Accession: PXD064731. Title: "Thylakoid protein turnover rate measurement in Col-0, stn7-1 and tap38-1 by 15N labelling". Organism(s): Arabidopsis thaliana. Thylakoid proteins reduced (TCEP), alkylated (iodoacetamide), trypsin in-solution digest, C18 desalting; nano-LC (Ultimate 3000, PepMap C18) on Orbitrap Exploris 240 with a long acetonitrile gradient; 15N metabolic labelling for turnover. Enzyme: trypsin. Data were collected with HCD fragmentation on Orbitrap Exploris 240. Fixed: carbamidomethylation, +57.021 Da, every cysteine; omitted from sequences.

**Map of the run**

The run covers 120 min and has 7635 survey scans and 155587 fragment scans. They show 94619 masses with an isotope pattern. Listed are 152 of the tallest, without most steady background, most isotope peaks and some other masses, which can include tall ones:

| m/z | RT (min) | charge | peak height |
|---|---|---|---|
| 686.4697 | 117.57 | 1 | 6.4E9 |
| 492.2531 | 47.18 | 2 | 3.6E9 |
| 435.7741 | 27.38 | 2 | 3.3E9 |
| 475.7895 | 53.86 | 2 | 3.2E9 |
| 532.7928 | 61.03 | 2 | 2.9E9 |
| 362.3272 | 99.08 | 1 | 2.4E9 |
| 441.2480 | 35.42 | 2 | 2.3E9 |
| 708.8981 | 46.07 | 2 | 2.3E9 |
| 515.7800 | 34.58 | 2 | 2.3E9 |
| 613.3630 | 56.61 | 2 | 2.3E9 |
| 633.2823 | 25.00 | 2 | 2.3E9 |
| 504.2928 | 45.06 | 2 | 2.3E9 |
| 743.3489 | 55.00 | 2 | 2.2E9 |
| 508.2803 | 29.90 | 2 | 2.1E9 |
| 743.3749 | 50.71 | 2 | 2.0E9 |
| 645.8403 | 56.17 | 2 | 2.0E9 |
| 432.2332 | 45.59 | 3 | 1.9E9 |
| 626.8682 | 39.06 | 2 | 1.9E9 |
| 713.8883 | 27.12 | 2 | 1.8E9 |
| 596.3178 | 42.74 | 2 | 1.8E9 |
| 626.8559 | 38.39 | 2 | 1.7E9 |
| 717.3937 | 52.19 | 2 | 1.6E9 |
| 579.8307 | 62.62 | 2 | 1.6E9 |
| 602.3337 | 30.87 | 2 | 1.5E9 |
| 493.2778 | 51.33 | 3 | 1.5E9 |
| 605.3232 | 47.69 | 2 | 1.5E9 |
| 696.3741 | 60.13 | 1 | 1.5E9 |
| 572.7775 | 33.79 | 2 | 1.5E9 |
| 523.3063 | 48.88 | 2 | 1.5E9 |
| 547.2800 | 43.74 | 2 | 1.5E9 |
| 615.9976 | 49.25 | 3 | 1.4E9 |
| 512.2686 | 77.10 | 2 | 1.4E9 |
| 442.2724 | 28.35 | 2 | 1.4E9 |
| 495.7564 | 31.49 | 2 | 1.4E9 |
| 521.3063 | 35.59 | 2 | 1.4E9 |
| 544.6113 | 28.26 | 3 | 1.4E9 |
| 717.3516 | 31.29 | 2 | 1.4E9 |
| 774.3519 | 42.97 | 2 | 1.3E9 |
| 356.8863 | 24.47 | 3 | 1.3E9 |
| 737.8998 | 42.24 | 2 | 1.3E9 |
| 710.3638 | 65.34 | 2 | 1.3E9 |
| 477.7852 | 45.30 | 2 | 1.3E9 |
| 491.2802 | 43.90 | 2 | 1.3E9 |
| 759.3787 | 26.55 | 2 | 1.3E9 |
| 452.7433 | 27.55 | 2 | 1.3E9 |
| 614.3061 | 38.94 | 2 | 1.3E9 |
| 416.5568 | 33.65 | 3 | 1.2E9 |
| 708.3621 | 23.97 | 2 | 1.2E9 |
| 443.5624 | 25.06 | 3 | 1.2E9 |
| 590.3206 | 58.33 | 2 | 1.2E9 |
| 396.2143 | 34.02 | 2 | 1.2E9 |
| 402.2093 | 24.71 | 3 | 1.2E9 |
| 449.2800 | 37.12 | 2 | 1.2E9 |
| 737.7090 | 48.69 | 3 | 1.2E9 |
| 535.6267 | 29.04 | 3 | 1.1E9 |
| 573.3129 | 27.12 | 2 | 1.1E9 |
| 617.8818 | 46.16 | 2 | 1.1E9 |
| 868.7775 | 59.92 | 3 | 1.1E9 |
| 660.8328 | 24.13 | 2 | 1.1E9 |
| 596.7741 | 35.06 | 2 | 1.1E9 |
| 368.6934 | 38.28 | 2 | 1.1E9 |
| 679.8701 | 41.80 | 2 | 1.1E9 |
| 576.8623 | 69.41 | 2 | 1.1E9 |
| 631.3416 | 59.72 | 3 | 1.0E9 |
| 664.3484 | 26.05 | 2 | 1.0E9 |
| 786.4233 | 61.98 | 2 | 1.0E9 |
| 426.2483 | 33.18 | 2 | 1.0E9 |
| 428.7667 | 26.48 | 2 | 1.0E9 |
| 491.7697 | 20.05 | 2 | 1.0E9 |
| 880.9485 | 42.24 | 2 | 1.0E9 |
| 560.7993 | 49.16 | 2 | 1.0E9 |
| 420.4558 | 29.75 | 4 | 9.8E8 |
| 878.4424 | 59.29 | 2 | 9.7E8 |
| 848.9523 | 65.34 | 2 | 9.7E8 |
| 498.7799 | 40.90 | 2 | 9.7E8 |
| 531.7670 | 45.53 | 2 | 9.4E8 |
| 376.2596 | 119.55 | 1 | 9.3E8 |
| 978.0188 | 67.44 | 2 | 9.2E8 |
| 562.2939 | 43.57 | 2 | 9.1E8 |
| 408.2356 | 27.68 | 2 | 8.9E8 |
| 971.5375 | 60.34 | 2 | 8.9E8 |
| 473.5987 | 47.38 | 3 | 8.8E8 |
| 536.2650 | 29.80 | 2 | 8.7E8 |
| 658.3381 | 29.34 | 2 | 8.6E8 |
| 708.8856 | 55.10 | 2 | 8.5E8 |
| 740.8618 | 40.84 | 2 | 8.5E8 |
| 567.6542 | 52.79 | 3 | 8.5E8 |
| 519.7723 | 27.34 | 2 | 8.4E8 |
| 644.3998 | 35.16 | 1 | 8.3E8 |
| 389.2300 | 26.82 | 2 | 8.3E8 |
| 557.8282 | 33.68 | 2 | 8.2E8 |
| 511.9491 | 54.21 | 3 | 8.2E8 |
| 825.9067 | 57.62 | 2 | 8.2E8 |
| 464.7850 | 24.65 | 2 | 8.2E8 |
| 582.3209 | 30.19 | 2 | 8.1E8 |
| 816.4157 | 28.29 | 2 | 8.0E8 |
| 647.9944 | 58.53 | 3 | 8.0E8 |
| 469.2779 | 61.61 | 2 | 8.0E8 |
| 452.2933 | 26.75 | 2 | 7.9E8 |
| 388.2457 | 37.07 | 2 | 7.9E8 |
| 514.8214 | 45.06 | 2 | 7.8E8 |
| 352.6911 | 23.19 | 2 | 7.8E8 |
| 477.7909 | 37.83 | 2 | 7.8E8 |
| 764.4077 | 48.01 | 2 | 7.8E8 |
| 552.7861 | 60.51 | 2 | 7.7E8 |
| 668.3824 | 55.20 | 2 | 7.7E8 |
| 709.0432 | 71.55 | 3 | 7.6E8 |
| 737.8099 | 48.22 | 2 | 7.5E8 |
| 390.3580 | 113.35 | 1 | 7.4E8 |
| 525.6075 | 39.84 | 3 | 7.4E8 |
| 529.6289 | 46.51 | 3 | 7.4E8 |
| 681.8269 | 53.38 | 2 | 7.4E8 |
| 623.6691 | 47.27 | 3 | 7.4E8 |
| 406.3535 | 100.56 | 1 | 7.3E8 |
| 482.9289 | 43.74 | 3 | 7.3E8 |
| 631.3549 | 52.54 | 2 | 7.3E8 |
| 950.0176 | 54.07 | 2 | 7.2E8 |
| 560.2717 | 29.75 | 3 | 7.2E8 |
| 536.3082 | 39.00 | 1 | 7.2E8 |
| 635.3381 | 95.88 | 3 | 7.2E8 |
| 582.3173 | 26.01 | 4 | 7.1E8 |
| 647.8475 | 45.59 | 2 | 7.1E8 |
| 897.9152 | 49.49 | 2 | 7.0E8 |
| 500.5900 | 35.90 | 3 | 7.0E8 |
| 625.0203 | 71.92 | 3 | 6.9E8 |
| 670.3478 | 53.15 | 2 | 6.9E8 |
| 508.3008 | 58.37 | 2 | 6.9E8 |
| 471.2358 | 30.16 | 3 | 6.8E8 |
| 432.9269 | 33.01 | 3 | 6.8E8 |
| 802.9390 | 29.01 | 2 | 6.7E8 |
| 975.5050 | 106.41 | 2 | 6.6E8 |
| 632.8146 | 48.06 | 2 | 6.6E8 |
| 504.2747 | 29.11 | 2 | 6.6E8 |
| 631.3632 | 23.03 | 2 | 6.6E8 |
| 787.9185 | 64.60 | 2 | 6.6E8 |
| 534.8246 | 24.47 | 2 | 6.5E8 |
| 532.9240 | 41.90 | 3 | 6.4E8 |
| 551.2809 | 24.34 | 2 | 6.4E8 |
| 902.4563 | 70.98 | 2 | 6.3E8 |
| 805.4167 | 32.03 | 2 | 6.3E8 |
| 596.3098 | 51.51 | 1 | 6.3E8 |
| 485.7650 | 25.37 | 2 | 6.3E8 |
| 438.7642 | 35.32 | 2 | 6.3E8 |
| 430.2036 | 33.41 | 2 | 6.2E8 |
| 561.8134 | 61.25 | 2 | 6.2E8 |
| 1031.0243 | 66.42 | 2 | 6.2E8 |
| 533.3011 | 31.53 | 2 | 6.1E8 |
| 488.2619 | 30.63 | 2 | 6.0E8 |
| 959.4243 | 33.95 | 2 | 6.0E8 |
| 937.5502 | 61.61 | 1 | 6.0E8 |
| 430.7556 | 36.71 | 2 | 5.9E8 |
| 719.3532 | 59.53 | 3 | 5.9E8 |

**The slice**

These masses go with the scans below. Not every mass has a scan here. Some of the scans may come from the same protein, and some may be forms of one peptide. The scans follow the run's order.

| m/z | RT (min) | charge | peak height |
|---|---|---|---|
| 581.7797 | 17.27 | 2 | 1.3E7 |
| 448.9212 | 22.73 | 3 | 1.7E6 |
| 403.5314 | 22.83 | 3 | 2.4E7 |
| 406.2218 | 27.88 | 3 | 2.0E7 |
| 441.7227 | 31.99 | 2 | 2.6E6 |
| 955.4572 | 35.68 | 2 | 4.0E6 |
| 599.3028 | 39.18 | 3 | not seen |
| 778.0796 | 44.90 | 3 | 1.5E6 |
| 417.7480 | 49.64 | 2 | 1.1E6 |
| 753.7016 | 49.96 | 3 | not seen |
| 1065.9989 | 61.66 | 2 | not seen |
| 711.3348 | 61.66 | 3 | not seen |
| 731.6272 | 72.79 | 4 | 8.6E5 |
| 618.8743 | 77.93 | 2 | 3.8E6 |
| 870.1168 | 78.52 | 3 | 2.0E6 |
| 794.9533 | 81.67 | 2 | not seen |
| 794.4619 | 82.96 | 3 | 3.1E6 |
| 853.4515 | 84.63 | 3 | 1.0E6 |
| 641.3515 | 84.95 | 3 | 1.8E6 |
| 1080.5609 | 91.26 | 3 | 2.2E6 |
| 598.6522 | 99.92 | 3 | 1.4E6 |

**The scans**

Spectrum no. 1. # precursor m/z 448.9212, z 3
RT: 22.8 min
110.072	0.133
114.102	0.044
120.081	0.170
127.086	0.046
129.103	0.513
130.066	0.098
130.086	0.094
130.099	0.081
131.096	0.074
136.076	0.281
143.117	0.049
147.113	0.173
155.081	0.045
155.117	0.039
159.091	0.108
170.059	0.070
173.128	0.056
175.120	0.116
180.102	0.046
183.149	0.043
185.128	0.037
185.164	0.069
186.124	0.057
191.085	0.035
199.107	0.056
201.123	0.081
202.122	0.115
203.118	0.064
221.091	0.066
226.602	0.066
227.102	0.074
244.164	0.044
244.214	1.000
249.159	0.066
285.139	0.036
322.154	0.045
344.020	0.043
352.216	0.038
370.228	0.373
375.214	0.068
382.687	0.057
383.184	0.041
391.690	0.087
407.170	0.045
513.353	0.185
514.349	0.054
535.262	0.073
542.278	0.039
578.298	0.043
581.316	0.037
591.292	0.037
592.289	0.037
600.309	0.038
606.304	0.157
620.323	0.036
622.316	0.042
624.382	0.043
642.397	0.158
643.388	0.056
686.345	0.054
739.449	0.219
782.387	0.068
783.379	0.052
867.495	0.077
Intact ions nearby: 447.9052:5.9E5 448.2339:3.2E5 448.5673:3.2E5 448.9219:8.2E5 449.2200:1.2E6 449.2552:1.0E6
Matches:
1. KWYGAPELRPK [near certain, 99%]
Peak labels:
- 147.113: y1
- 244.164: y2
- 513.353: y4
- 642.397: y5
- 739.449: y6
- 370.228: y6++
- 535.262: b4
- 606.304: b5
- 129.103: y1-H2O
- 130.086: y1-NH3
- 624.382: y5-H2O
- 600.309: y10-NH3++
- 407.170: internal WYG
- 136.076: imm Y
- 159.091: imm W

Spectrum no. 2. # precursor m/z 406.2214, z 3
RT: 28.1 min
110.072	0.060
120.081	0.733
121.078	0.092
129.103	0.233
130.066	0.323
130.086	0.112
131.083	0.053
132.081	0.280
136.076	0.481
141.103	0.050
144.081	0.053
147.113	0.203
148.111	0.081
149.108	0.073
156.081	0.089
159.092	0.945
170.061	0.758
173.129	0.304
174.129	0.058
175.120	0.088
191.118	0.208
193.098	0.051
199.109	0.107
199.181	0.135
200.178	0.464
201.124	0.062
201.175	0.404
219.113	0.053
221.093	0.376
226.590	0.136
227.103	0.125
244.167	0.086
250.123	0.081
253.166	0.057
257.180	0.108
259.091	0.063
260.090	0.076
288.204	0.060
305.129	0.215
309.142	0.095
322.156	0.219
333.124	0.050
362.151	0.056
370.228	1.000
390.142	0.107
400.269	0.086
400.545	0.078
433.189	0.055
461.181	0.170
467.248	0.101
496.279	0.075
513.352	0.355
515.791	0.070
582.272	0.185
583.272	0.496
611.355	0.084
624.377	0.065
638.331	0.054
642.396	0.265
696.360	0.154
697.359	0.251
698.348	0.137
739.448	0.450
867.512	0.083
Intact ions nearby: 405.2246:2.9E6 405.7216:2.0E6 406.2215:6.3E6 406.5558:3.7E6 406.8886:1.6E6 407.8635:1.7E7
Against scan 1, this peptide measures about 128.10 Da lighter. Shared peaks include that scan's y1, y2, y4, y5, y6 and y6++.
Matches:
1. WYGAPELRPK [near certain, 99%]
Peak labels:
- 147.113: y1
- 244.167: y2
- 400.269: y3
- 513.352: y4
- 257.180: y4++
- 642.396: y5
- 739.448: y6
- 370.228: y6++
- 867.512: y8
- 515.791: y9++
- 129.103: y1-H2O
- 130.086: y1-NH3
- 322.156: a2
- 400.545: parent-NH3+++
- 136.076: imm Y
- 159.092: imm W

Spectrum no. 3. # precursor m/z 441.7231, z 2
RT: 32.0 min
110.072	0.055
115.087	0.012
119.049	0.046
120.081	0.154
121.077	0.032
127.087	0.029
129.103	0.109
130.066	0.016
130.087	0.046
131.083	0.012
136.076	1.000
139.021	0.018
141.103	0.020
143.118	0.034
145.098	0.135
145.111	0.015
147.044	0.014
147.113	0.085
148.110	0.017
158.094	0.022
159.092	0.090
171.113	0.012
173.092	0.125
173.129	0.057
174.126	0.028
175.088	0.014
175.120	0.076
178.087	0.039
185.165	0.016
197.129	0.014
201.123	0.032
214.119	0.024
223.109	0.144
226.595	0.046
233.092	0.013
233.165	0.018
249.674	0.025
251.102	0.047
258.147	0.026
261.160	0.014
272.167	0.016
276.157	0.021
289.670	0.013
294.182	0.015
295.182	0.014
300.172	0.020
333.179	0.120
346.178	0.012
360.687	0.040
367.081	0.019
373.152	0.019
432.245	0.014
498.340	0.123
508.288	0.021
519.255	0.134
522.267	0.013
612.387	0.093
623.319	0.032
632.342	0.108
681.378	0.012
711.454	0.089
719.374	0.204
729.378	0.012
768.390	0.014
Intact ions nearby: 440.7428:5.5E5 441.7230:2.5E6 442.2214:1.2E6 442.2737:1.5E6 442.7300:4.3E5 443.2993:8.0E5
Matches:
1. YSLWGEK [near certain, 99%]
Peak labels:
- 147.113: y1
- 276.157: y2
- 333.179: y3
- 519.255: y4
- 632.342: y5
- 719.374: y6
- 251.102: b2
- 129.103: y1-H2O
- 130.087: y1-NH3
- 258.147: y2-H2O
- 233.092: b2-H2O
- 346.178: b3-H2O
- 223.109: a2
- 173.129: internal SL-CO
- 201.123: internal SL
- 300.172: internal LW
- 373.152: internal WGE
- 136.076: imm Y
- 159.092: imm W

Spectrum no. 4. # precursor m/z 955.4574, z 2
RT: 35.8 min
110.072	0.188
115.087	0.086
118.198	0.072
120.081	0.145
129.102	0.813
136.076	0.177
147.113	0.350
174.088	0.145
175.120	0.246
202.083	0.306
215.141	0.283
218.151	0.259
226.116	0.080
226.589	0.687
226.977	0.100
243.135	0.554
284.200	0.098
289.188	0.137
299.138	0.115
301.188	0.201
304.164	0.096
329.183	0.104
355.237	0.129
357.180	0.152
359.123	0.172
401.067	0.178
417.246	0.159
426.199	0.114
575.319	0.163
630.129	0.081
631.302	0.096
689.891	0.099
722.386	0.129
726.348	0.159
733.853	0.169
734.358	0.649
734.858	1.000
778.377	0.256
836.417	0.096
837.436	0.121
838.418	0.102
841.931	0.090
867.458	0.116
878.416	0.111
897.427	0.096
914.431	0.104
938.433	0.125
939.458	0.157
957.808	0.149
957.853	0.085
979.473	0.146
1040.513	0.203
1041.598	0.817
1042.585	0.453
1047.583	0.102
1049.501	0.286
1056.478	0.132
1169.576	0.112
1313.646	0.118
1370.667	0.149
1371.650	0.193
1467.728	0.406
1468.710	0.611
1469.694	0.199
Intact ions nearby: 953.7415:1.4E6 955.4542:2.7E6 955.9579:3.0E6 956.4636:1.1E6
Matches:
1. LENSPGGSQGFNFSAGAAAK [near certain, 99%]
Peak labels:
- 147.113: y1
- 218.151: y2
- 289.188: y3
- 417.246: y5
- 575.319: y7
- 722.386: y8
- 836.417: y9
- 1040.513: y11
- 733.853: y16++
- 243.135: b2
- 357.180: b3
- 129.102: y1-H2O
- 426.199: b4-H2O
- 1056.478: b11-H2O
- 215.141: a2
- 329.183: a3
- 202.083: internal GGS
- 299.138: internal NSP
- 120.081: imm F

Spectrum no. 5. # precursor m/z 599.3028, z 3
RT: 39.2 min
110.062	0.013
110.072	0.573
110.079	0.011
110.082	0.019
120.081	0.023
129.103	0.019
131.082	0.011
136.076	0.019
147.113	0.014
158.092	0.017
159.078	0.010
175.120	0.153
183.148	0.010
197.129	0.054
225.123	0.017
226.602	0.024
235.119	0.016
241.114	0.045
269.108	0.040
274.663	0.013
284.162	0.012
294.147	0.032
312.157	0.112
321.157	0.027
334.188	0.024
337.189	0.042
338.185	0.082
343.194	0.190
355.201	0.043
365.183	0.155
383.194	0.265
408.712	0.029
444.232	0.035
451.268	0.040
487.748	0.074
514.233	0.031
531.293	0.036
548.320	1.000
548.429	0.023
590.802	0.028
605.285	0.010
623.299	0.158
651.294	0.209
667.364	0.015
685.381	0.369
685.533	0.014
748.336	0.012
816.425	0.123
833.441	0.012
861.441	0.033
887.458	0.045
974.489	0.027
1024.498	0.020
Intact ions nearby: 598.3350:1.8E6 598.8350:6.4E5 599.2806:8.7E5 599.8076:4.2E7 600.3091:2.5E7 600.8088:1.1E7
Matches: no confident match

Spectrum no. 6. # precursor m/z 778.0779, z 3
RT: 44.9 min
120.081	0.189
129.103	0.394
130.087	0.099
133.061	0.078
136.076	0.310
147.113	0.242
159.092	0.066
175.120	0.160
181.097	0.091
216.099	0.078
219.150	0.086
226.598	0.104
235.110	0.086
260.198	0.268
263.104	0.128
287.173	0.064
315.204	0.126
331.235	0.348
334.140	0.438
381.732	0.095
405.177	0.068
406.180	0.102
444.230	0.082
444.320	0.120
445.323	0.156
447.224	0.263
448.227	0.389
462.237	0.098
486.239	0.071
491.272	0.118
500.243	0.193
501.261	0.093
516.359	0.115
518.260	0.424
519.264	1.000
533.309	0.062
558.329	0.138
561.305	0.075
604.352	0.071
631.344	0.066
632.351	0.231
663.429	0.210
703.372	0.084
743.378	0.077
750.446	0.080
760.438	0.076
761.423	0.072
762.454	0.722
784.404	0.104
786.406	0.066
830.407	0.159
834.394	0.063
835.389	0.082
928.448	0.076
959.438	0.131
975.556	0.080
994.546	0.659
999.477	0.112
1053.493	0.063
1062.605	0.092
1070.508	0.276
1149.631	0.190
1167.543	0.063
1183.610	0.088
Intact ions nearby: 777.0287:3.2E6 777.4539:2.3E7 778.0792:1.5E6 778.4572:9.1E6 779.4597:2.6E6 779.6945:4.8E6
Matches:
1. KLAEQDENAAISSNVPYTIIR [very likely, 90%]
Peak labels:
- 175.120: y1
- 762.454: y6
- 381.732: y6++
- 975.556: y8
- 1062.605: y9
- 1149.631: y10
- 928.448: b8
- 999.477: b9
- 500.243: b9++
- 1070.508: b10
- 1183.610: b11
- 1053.493: b10-NH3
- 136.076: imm Y

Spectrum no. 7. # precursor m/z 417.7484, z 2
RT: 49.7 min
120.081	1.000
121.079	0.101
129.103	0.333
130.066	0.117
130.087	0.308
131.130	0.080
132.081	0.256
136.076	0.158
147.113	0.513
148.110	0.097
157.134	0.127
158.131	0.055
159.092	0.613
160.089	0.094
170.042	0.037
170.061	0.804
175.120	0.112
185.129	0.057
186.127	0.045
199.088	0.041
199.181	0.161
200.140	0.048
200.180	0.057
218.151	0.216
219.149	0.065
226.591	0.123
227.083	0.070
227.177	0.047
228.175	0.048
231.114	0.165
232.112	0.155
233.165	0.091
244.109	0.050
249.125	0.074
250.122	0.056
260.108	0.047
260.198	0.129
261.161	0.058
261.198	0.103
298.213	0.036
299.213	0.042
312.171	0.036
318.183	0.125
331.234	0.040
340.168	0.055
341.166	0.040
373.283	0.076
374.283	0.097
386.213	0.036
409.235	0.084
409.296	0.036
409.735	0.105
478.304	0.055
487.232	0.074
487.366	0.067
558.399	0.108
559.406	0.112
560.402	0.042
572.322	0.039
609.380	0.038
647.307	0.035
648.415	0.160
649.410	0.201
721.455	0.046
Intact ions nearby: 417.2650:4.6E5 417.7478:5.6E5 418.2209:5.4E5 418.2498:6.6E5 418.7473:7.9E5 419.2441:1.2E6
Matches:
1. WGLFIAK [near certain, 99%]
Peak labels:
- 147.113: y1
- 218.151: y2
- 331.234: y3
- 478.304: y4
- 648.415: y6
- 244.109: b2
- 129.103: y1-H2O
- 130.087: y1-NH3
- 200.140: y2-H2O
- 409.235: parent-NH3++
- 318.183: internal GLF
- 120.081: imm F
- 159.092: imm W

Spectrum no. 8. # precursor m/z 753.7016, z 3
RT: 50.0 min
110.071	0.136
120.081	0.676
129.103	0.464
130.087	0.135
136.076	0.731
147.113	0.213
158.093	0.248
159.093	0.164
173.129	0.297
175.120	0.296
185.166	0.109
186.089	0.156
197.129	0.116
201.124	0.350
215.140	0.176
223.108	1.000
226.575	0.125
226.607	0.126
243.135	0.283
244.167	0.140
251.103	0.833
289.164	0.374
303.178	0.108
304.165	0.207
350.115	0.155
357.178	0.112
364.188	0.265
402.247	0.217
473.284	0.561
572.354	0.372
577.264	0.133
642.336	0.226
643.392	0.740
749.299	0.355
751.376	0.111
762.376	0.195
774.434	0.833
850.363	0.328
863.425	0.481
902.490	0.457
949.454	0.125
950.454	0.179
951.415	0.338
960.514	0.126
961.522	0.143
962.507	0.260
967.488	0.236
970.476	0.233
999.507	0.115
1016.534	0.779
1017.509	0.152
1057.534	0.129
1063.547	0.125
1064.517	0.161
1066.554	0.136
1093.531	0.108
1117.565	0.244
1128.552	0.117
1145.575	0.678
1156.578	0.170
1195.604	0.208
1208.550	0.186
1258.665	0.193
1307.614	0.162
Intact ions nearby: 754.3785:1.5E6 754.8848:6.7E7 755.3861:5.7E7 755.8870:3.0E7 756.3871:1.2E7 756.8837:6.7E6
Matches:
1. KALEAFGSYVELTTGDASDER [very likely, 90%]
Peak labels:
- 175.120: y1
- 304.165: y2
- 577.264: y5
- 749.299: y7
- 850.363: y8
- 951.415: y9
- 967.488: b9
- 1066.554: b10
- 1195.604: b11
- 158.093: y1-NH3
- 950.454: b9-NH3
- 120.081: imm F
- 136.076: imm Y

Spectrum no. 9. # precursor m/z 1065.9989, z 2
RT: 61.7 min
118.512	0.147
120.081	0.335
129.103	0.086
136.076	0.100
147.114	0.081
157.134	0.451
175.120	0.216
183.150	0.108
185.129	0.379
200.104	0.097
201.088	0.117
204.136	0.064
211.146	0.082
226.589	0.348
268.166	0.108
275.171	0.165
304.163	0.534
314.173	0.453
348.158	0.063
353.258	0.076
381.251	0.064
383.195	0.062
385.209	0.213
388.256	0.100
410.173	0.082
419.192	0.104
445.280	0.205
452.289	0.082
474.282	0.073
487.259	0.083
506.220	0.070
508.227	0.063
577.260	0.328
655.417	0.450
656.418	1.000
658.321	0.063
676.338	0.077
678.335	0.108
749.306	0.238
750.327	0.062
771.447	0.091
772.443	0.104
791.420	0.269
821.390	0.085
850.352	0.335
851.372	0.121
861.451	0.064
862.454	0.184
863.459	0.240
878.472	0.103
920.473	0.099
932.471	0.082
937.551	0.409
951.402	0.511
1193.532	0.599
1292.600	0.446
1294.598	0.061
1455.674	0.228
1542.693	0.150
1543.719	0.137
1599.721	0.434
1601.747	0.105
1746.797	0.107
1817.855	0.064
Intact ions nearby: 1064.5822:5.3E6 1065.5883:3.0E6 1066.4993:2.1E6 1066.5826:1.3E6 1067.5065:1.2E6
Relative to scan 8, this peptide measures about 128.10 Da lighter. Recurring here: scan 8's y1, y2, y5, y7, y8 and y9.
Matches:
1. ALEAFGSYVELTTGDASDER [near certain, 99%]
Peak labels:
- 175.120: y1
- 304.163: y2
- 419.192: y3
- 506.220: y4
- 577.260: y5
- 749.306: y7
- 850.352: y8
- 951.402: y9
- 1193.532: y11
- 1292.600: y12
- 1455.674: y13
- 1542.693: y14
- 1599.721: y15
- 1746.797: y16
- 1817.855: y17
- 185.129: b2
- 314.173: b3
- 385.209: b4
- 676.338: b7
- 658.321: b7-H2O
- 821.390: b8-H2O
- 157.134: a2
- 201.088: internal EA
- 348.158: internal EAF
- 120.081: imm F
- 136.076: imm Y

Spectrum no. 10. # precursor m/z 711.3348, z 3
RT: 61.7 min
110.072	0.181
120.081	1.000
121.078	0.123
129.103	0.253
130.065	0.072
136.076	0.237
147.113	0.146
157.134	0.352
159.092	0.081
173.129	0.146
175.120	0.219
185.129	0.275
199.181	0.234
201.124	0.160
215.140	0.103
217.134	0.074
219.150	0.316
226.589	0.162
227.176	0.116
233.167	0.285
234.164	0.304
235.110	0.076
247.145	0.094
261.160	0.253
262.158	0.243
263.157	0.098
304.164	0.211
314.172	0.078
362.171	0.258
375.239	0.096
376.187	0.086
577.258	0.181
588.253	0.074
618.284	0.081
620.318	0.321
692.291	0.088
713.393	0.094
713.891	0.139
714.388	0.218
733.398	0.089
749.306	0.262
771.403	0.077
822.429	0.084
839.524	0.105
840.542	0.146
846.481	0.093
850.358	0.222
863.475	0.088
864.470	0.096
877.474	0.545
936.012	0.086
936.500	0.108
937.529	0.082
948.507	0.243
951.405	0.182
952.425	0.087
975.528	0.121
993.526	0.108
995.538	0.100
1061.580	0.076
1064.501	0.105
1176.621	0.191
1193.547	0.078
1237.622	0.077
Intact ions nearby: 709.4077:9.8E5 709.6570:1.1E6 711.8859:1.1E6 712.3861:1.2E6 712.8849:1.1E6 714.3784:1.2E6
Matches:
1. ALEAFGSYVELTTGDASDER with an M+1 precursor [near certain, 99%]
Peak labels:
- 175.120: y1
- 304.164: y2
- 577.258: y5
- 692.291: y6
- 749.306: y7
- 850.358: y8
- 951.405: y9
- 1064.501: y10
- 1193.547: y11
- 185.129: b2
- 314.172: b3
- 157.134: a2
- 120.081: imm F
- 136.076: imm Y

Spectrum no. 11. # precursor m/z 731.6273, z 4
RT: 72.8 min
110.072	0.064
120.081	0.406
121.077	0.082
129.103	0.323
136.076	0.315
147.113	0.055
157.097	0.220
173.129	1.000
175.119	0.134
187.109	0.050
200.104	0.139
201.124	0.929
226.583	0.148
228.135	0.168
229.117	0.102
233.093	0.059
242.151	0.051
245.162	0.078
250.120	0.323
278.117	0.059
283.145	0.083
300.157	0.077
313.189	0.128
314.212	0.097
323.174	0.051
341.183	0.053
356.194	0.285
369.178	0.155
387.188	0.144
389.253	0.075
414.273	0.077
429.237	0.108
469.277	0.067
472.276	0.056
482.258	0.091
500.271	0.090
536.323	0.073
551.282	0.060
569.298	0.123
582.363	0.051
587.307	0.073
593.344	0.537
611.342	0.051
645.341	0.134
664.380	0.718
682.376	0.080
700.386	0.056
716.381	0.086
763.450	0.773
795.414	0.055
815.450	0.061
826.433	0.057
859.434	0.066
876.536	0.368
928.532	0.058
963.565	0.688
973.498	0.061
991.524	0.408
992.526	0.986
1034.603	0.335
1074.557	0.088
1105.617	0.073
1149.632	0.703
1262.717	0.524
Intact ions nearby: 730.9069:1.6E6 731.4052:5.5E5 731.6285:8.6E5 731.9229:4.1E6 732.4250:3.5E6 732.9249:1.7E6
Matches:
1. NYFYSDVLNHIASHGYILVAPQLCK with an M+1 precursor [likely, 80%]
2. other [long shot, 20%]
Peak labels:
- 147.113: y1
- 645.341: y5
- 323.174: y5++
- 716.381: y6
- 815.450: y7
- 928.532: y8
- 278.117: b2
- 129.103: y1-H2O
- 250.120: a2
- 110.072: imm H
- 120.081: imm F
- 136.076: imm Y

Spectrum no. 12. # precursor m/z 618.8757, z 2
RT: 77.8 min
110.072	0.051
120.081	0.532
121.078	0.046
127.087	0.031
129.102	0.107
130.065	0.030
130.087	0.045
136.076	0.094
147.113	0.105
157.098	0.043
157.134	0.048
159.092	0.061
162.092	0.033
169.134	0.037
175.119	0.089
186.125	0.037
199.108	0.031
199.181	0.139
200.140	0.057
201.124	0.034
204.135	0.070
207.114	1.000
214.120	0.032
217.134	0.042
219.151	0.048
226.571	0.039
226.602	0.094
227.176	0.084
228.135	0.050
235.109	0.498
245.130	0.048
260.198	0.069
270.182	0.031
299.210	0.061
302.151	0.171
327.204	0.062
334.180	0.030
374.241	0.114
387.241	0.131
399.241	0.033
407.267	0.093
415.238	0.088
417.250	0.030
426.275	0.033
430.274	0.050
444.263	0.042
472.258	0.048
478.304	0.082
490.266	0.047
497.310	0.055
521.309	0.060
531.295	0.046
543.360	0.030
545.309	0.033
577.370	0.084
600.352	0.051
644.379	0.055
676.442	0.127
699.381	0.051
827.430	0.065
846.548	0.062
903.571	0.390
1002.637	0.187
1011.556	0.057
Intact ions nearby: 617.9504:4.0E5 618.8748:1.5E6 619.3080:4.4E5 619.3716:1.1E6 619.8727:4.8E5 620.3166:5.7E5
Matches:
1. SFVGGIVVAFLK [near certain, 99%]
Peak labels:
- 147.113: y1
- 260.198: y2
- 407.267: y3
- 478.304: y4
- 577.370: y5
- 676.442: y6
- 846.548: y8
- 903.571: y9
- 1002.637: y10
- 235.109: b2
- 334.180: b3
- 129.102: y1-H2O
- 130.087: y1-NH3
- 207.114: a2
- 157.098: internal VG
- 214.120: internal VGG
- 228.135: internal GGI
- 270.182: internal GIV
- 327.204: internal VGGI
- 417.250: internal VVAF
- 120.081: imm F

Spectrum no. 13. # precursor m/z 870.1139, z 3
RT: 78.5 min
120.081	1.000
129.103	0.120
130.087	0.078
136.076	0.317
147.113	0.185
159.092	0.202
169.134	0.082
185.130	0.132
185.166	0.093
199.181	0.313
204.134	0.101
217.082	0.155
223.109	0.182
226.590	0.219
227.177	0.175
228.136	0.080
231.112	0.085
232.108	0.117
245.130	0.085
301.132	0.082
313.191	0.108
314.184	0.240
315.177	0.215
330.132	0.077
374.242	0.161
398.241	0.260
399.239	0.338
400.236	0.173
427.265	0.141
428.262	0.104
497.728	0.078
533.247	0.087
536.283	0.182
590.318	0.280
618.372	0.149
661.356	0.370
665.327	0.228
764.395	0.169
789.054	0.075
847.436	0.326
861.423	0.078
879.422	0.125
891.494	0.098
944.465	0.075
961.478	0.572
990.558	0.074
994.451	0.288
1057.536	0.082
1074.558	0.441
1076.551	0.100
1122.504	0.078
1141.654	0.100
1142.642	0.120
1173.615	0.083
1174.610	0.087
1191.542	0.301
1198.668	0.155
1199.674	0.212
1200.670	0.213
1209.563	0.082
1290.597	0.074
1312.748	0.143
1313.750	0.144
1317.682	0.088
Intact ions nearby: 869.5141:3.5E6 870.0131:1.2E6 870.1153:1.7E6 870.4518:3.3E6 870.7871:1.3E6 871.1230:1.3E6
Matches:
1. LLPPGGQVEVDDAGSVINWASENLK [near certain, 99%]
Peak labels:
- 147.113: y1
- 374.242: y3
- 590.318: y5
- 661.356: y6
- 847.436: y7
- 961.478: y8
- 1074.558: y9
- 1173.615: y10
- 1317.682: y12
- 227.177: b2
- 891.494: b9
- 990.558: b10
- 129.103: y1-H2O
- 130.087: y1-NH3
- 1057.536: y9-NH3
- 199.181: a2
- 330.132: internal VDD
- 536.283: internal PPGGQV
- 159.092: imm W
- 1174.610: y10 isotope

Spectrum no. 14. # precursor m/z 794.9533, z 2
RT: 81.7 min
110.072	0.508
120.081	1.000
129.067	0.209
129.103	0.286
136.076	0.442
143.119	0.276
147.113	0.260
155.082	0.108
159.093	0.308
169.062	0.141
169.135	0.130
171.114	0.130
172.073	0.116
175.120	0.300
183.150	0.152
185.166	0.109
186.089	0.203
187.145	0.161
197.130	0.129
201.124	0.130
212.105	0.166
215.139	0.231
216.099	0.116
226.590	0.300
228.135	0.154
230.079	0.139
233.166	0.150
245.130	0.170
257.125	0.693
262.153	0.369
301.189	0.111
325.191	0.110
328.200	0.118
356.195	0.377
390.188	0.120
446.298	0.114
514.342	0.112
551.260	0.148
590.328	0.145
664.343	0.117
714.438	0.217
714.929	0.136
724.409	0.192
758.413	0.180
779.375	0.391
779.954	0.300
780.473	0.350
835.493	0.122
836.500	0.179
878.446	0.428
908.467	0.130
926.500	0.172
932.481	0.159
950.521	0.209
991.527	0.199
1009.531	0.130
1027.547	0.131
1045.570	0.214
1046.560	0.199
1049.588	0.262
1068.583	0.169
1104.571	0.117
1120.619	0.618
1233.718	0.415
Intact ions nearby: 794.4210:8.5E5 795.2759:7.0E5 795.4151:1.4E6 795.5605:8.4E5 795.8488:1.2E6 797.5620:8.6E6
Matches:
1. AGQVIAVDFIESVIK [near certain, 99%]
Peak labels:
- 147.113: y1
- 446.298: y4
- 835.493: y7
- 950.521: y8
- 1049.588: y9
- 1120.619: y10
- 1233.718: y11
- 129.067: b2
- 257.125: b3
- 356.195: b4
- 129.103: y1-H2O
- 328.200: a4
- 120.081: imm F

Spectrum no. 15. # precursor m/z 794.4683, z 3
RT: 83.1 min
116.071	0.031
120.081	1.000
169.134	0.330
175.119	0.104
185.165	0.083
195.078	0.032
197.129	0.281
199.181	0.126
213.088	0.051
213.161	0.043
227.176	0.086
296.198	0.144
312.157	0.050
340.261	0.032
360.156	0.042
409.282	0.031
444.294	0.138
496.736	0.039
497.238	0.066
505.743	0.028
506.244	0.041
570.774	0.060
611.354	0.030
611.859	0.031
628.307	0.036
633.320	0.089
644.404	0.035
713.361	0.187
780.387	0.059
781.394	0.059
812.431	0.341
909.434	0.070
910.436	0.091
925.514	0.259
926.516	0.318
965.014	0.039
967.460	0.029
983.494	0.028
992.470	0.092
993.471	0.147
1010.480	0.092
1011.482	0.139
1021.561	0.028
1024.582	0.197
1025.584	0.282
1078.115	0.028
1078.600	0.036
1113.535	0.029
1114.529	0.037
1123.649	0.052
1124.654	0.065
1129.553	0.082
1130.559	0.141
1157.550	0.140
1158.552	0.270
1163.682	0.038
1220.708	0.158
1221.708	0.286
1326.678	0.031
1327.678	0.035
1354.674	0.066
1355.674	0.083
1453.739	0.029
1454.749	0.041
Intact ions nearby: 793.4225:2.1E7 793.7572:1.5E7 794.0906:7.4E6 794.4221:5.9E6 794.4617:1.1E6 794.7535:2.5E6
Matches:
1. LILLTDVAGILENKEDPSSLIK [toss-up, 60%]
2. other [toss-up, 40%]
Peak labels:
- 644.404: y6
- 965.014: y18++
- 1021.561: y19++
- 1078.115: y20++
- 227.176: b2
- 340.261: b3
- 199.181: a2

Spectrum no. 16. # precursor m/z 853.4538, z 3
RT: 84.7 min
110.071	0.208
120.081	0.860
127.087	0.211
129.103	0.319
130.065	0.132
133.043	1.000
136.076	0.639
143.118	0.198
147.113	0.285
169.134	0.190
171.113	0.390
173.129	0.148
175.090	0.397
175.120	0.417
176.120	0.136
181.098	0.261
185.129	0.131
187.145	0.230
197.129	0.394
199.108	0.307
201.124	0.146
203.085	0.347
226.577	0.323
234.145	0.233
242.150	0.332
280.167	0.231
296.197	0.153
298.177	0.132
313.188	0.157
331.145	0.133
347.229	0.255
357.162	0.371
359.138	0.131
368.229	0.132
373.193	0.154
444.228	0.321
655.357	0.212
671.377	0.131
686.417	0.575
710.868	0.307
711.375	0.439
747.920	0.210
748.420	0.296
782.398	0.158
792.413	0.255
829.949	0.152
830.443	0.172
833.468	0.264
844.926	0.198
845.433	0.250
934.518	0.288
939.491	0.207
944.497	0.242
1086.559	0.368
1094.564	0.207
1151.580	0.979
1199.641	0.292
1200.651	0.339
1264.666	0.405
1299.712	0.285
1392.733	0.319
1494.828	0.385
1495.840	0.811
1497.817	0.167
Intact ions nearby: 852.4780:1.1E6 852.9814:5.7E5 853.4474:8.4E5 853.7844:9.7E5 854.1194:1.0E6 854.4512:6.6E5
Matches:
1. ITCPTVAGTYPVVLFFHGFYLR [very likely, 90%]
Peak labels:
- 175.120: y1
- 655.357: y5
- 792.413: y6
- 939.491: y7
- 1086.559: y8
- 1199.641: y9
- 1494.828: y12
- 747.920: y12++
- 197.129: b2-H2O
- 357.162: b3-H2O
- 782.398: b8-H2O
- 187.145: a2
- 280.167: internal PTV-H2O
- 296.197: internal PVV
- 298.177: internal PTV
- 359.138: internal TCP
- 110.071: imm H
- 120.081: imm F
- 133.043: imm C(cam)
- 136.076: imm Y
- 748.420: y12++ isotope
- 1200.651: y9 isotope

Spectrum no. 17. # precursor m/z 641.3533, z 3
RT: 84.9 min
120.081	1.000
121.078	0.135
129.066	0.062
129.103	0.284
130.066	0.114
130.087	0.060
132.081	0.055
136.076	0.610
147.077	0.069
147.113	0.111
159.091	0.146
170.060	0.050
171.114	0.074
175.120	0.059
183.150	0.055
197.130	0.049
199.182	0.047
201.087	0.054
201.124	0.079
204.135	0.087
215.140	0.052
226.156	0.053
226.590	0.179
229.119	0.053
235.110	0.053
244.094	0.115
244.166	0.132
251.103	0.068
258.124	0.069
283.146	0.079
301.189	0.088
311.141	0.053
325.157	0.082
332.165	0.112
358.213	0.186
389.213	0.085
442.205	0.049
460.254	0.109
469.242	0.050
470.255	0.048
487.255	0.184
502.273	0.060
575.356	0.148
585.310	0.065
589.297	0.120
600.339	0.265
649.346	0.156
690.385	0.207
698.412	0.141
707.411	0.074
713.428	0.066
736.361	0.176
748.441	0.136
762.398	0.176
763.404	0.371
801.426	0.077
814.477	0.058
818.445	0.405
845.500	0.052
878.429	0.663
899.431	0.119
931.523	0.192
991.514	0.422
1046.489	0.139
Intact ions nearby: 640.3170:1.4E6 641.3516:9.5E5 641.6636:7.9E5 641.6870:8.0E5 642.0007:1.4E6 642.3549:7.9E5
Matches:
1. KISFVDQILDYIEGGPK [near certain, 99%]
Peak labels:
- 147.113: y1
- 244.166: y2
- 301.189: y3
- 358.213: y4
- 487.255: y5
- 600.339: y6
- 763.404: y7
- 878.429: y8
- 991.514: y9
- 575.356: b5
- 690.385: b6
- 818.445: b7
- 931.523: b8
- 129.103: y1-H2O
- 130.087: y1-NH3
- 226.156: y2-H2O
- 469.242: y5-H2O
- 801.426: b7-NH3
- 201.124: internal IS
- 229.119: internal LD
- 235.110: internal SF
- 244.094: internal DQ
- 120.081: imm F
- 136.076: imm Y
Probable co-eluting peptide: LAM[Oxidation]VAM[Oxidation]LIFYFEAGQGK/3 at m/z 640.99, with y2 204.135, b3 332.165, y5 460.254, b5 502.273, y6 589.297, y7 736.361, b7 762.398, y8 899.431

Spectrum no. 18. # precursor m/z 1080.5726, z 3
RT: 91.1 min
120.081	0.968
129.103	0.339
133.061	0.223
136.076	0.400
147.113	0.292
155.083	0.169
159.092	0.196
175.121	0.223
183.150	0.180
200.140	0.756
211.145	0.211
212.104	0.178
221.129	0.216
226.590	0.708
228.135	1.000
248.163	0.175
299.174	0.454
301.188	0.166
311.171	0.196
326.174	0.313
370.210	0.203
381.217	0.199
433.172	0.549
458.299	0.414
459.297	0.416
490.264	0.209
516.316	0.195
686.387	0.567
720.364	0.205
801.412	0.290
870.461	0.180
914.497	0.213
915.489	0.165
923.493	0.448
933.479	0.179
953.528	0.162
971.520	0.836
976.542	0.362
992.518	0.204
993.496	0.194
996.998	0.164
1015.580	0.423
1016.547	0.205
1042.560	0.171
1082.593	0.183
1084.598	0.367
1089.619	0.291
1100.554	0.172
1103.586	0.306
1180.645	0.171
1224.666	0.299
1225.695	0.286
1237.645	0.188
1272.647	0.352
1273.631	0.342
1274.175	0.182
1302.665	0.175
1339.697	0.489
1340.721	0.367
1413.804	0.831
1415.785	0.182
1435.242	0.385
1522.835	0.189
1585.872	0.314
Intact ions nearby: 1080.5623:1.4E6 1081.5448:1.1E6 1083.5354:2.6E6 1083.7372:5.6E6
Matches:
1. TAFAVALGHAATLDPSITFSALIGIDPVAGTNK [very likely, 90%]
Peak labels:
- 147.113: y1
- 686.387: y7
- 801.412: y8
- 914.497: y9
- 971.520: y10
- 1084.598: y11
- 490.264: b5
- 1224.666: b13
- 1339.697: b14
- 129.103: y1-H2O
- 1180.645: y12-NH3
- 1585.872: y16-H2O
- 155.083: b2-H2O
- 992.518: b11-H2O
- 228.135: internal VAG
- 326.174: internal LDP
- 120.081: imm F

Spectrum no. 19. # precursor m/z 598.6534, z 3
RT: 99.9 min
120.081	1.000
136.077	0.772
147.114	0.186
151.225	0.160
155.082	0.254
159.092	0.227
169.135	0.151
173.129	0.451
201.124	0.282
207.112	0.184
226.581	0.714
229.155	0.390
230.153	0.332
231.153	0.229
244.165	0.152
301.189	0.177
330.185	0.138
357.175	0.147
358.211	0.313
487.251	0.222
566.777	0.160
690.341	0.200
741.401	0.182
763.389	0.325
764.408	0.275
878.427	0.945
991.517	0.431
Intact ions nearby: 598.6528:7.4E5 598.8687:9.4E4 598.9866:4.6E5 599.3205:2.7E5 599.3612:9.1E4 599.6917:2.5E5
Against scan 17, this peptide measures about 128.10 Da lighter. The peaks in common include scan 17's y1, y2, y3, y4, y5, y7, y8 and y9. Moved by the same mass: scan 17's b7 to 690.341 (b6 here).
Matches:
1. ISFVDQILDYIEGGPK [near certain, 99%]
Peak labels:
- 147.114: y1
- 244.165: y2
- 301.189: y3
- 358.211: y4
- 487.251: y5
- 763.389: y7
- 878.427: y8
- 991.517: y9
- 201.124: b2
- 690.341: b6
- 330.185: b3-H2O
- 173.129: a2
- 155.082: internal GP
- 357.175: internal DQI
- 120.081: imm F
- 136.077: imm Y

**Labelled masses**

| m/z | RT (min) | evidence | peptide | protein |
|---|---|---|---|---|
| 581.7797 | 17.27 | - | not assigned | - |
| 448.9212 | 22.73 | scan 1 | KWYGAPELRPK | NAD(P)-binding domain-containing protein (A0A5S9WTS3) |
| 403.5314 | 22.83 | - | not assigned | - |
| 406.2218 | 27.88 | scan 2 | WYGAPELRPK | NAD(P)-binding domain-containing protein (A0A5S9WTS3) |
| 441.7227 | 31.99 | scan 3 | YSLWGEK | CLH1 |
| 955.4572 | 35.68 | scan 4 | LENSPGGSQGFNFSAGAAAK | NAD(P)-binding domain-containing protein (A0A5S9WTS3) |
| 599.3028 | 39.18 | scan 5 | not assigned | - |
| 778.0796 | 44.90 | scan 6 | KLAEQDENAAISSNVPYTIIR | NAD(P)-binding domain-containing protein (A0A5S9WTS3) |
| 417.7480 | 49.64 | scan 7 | WGLFIAK | NMT3 |
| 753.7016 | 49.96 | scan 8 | KALEAFGSYVELTTGDASDER | NAD(P)-binding domain-containing protein (A0A5S9WTS3) |
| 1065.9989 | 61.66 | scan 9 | ALEAFGSYVELTTGDASDER | NAD(P)-binding domain-containing protein (A0A5S9WTS3) |
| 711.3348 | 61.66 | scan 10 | ALEAFGSYVELTTGDASDER with an M+1 precursor | NAD(P)-binding domain-containing protein (A0A5S9WTS3) |
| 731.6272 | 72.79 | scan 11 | NYFYSDVLNHIASHGYILVAPQLCK with an M+1 precursor (uncertain) | CLH1, if the peptide is right |
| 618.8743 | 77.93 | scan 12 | SFVGGIVVAFLK | CLH1 |
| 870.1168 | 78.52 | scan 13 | LLPPGGQVEVDDAGSVINWASENLK | CLH1 |
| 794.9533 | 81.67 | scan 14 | AGQVIAVDFIESVIK | NMT3 |
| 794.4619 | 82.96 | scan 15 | LILLTDVAGILENKEDPSSLIK (uncertain) | NAGK, if the peptide is right |
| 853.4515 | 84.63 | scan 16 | ITCPTVAGTYPVVLFFHGFYLR | CLH1 |
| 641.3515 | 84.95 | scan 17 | KISFVDQILDYIEGGPK | NAD(P)-binding domain-containing protein (A0A5S9WTS3) |
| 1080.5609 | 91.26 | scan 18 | TAFAVALGHAATLDPSITFSALIGIDPVAGTNK | CLH1 |
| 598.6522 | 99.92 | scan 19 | ISFVDQILDYIEGGPK | NAD(P)-binding domain-containing protein (A0A5S9WTS3) |

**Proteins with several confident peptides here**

- Scans 1, 2, 4, 6, 8, 9, 10, 17 and 19: 8 peptides of NAD(P)-binding domain-containing protein (C24_LOCUS6187, A0A5S9WTS3). These scans cover residues 86-102, 105-115, 174-194, 251-271 and 275-294 of its 347 residues.
- Scans 3, 12, 13, 16 and 18: 5 peptides of Chlorophyllase-1 (CLH1, O22527). These scans cover residues 47-68, 94-118, 143-175 and 275-293 of its 324 residues. Scan 11 may belong here too.
- Scans 7 and 14: 2 peptides of Phosphoethanolamine N-methyltransferase 3 (NMT3, Q9C6B9). These scans cover residues 74-88 and 482-488 of its 490 residues.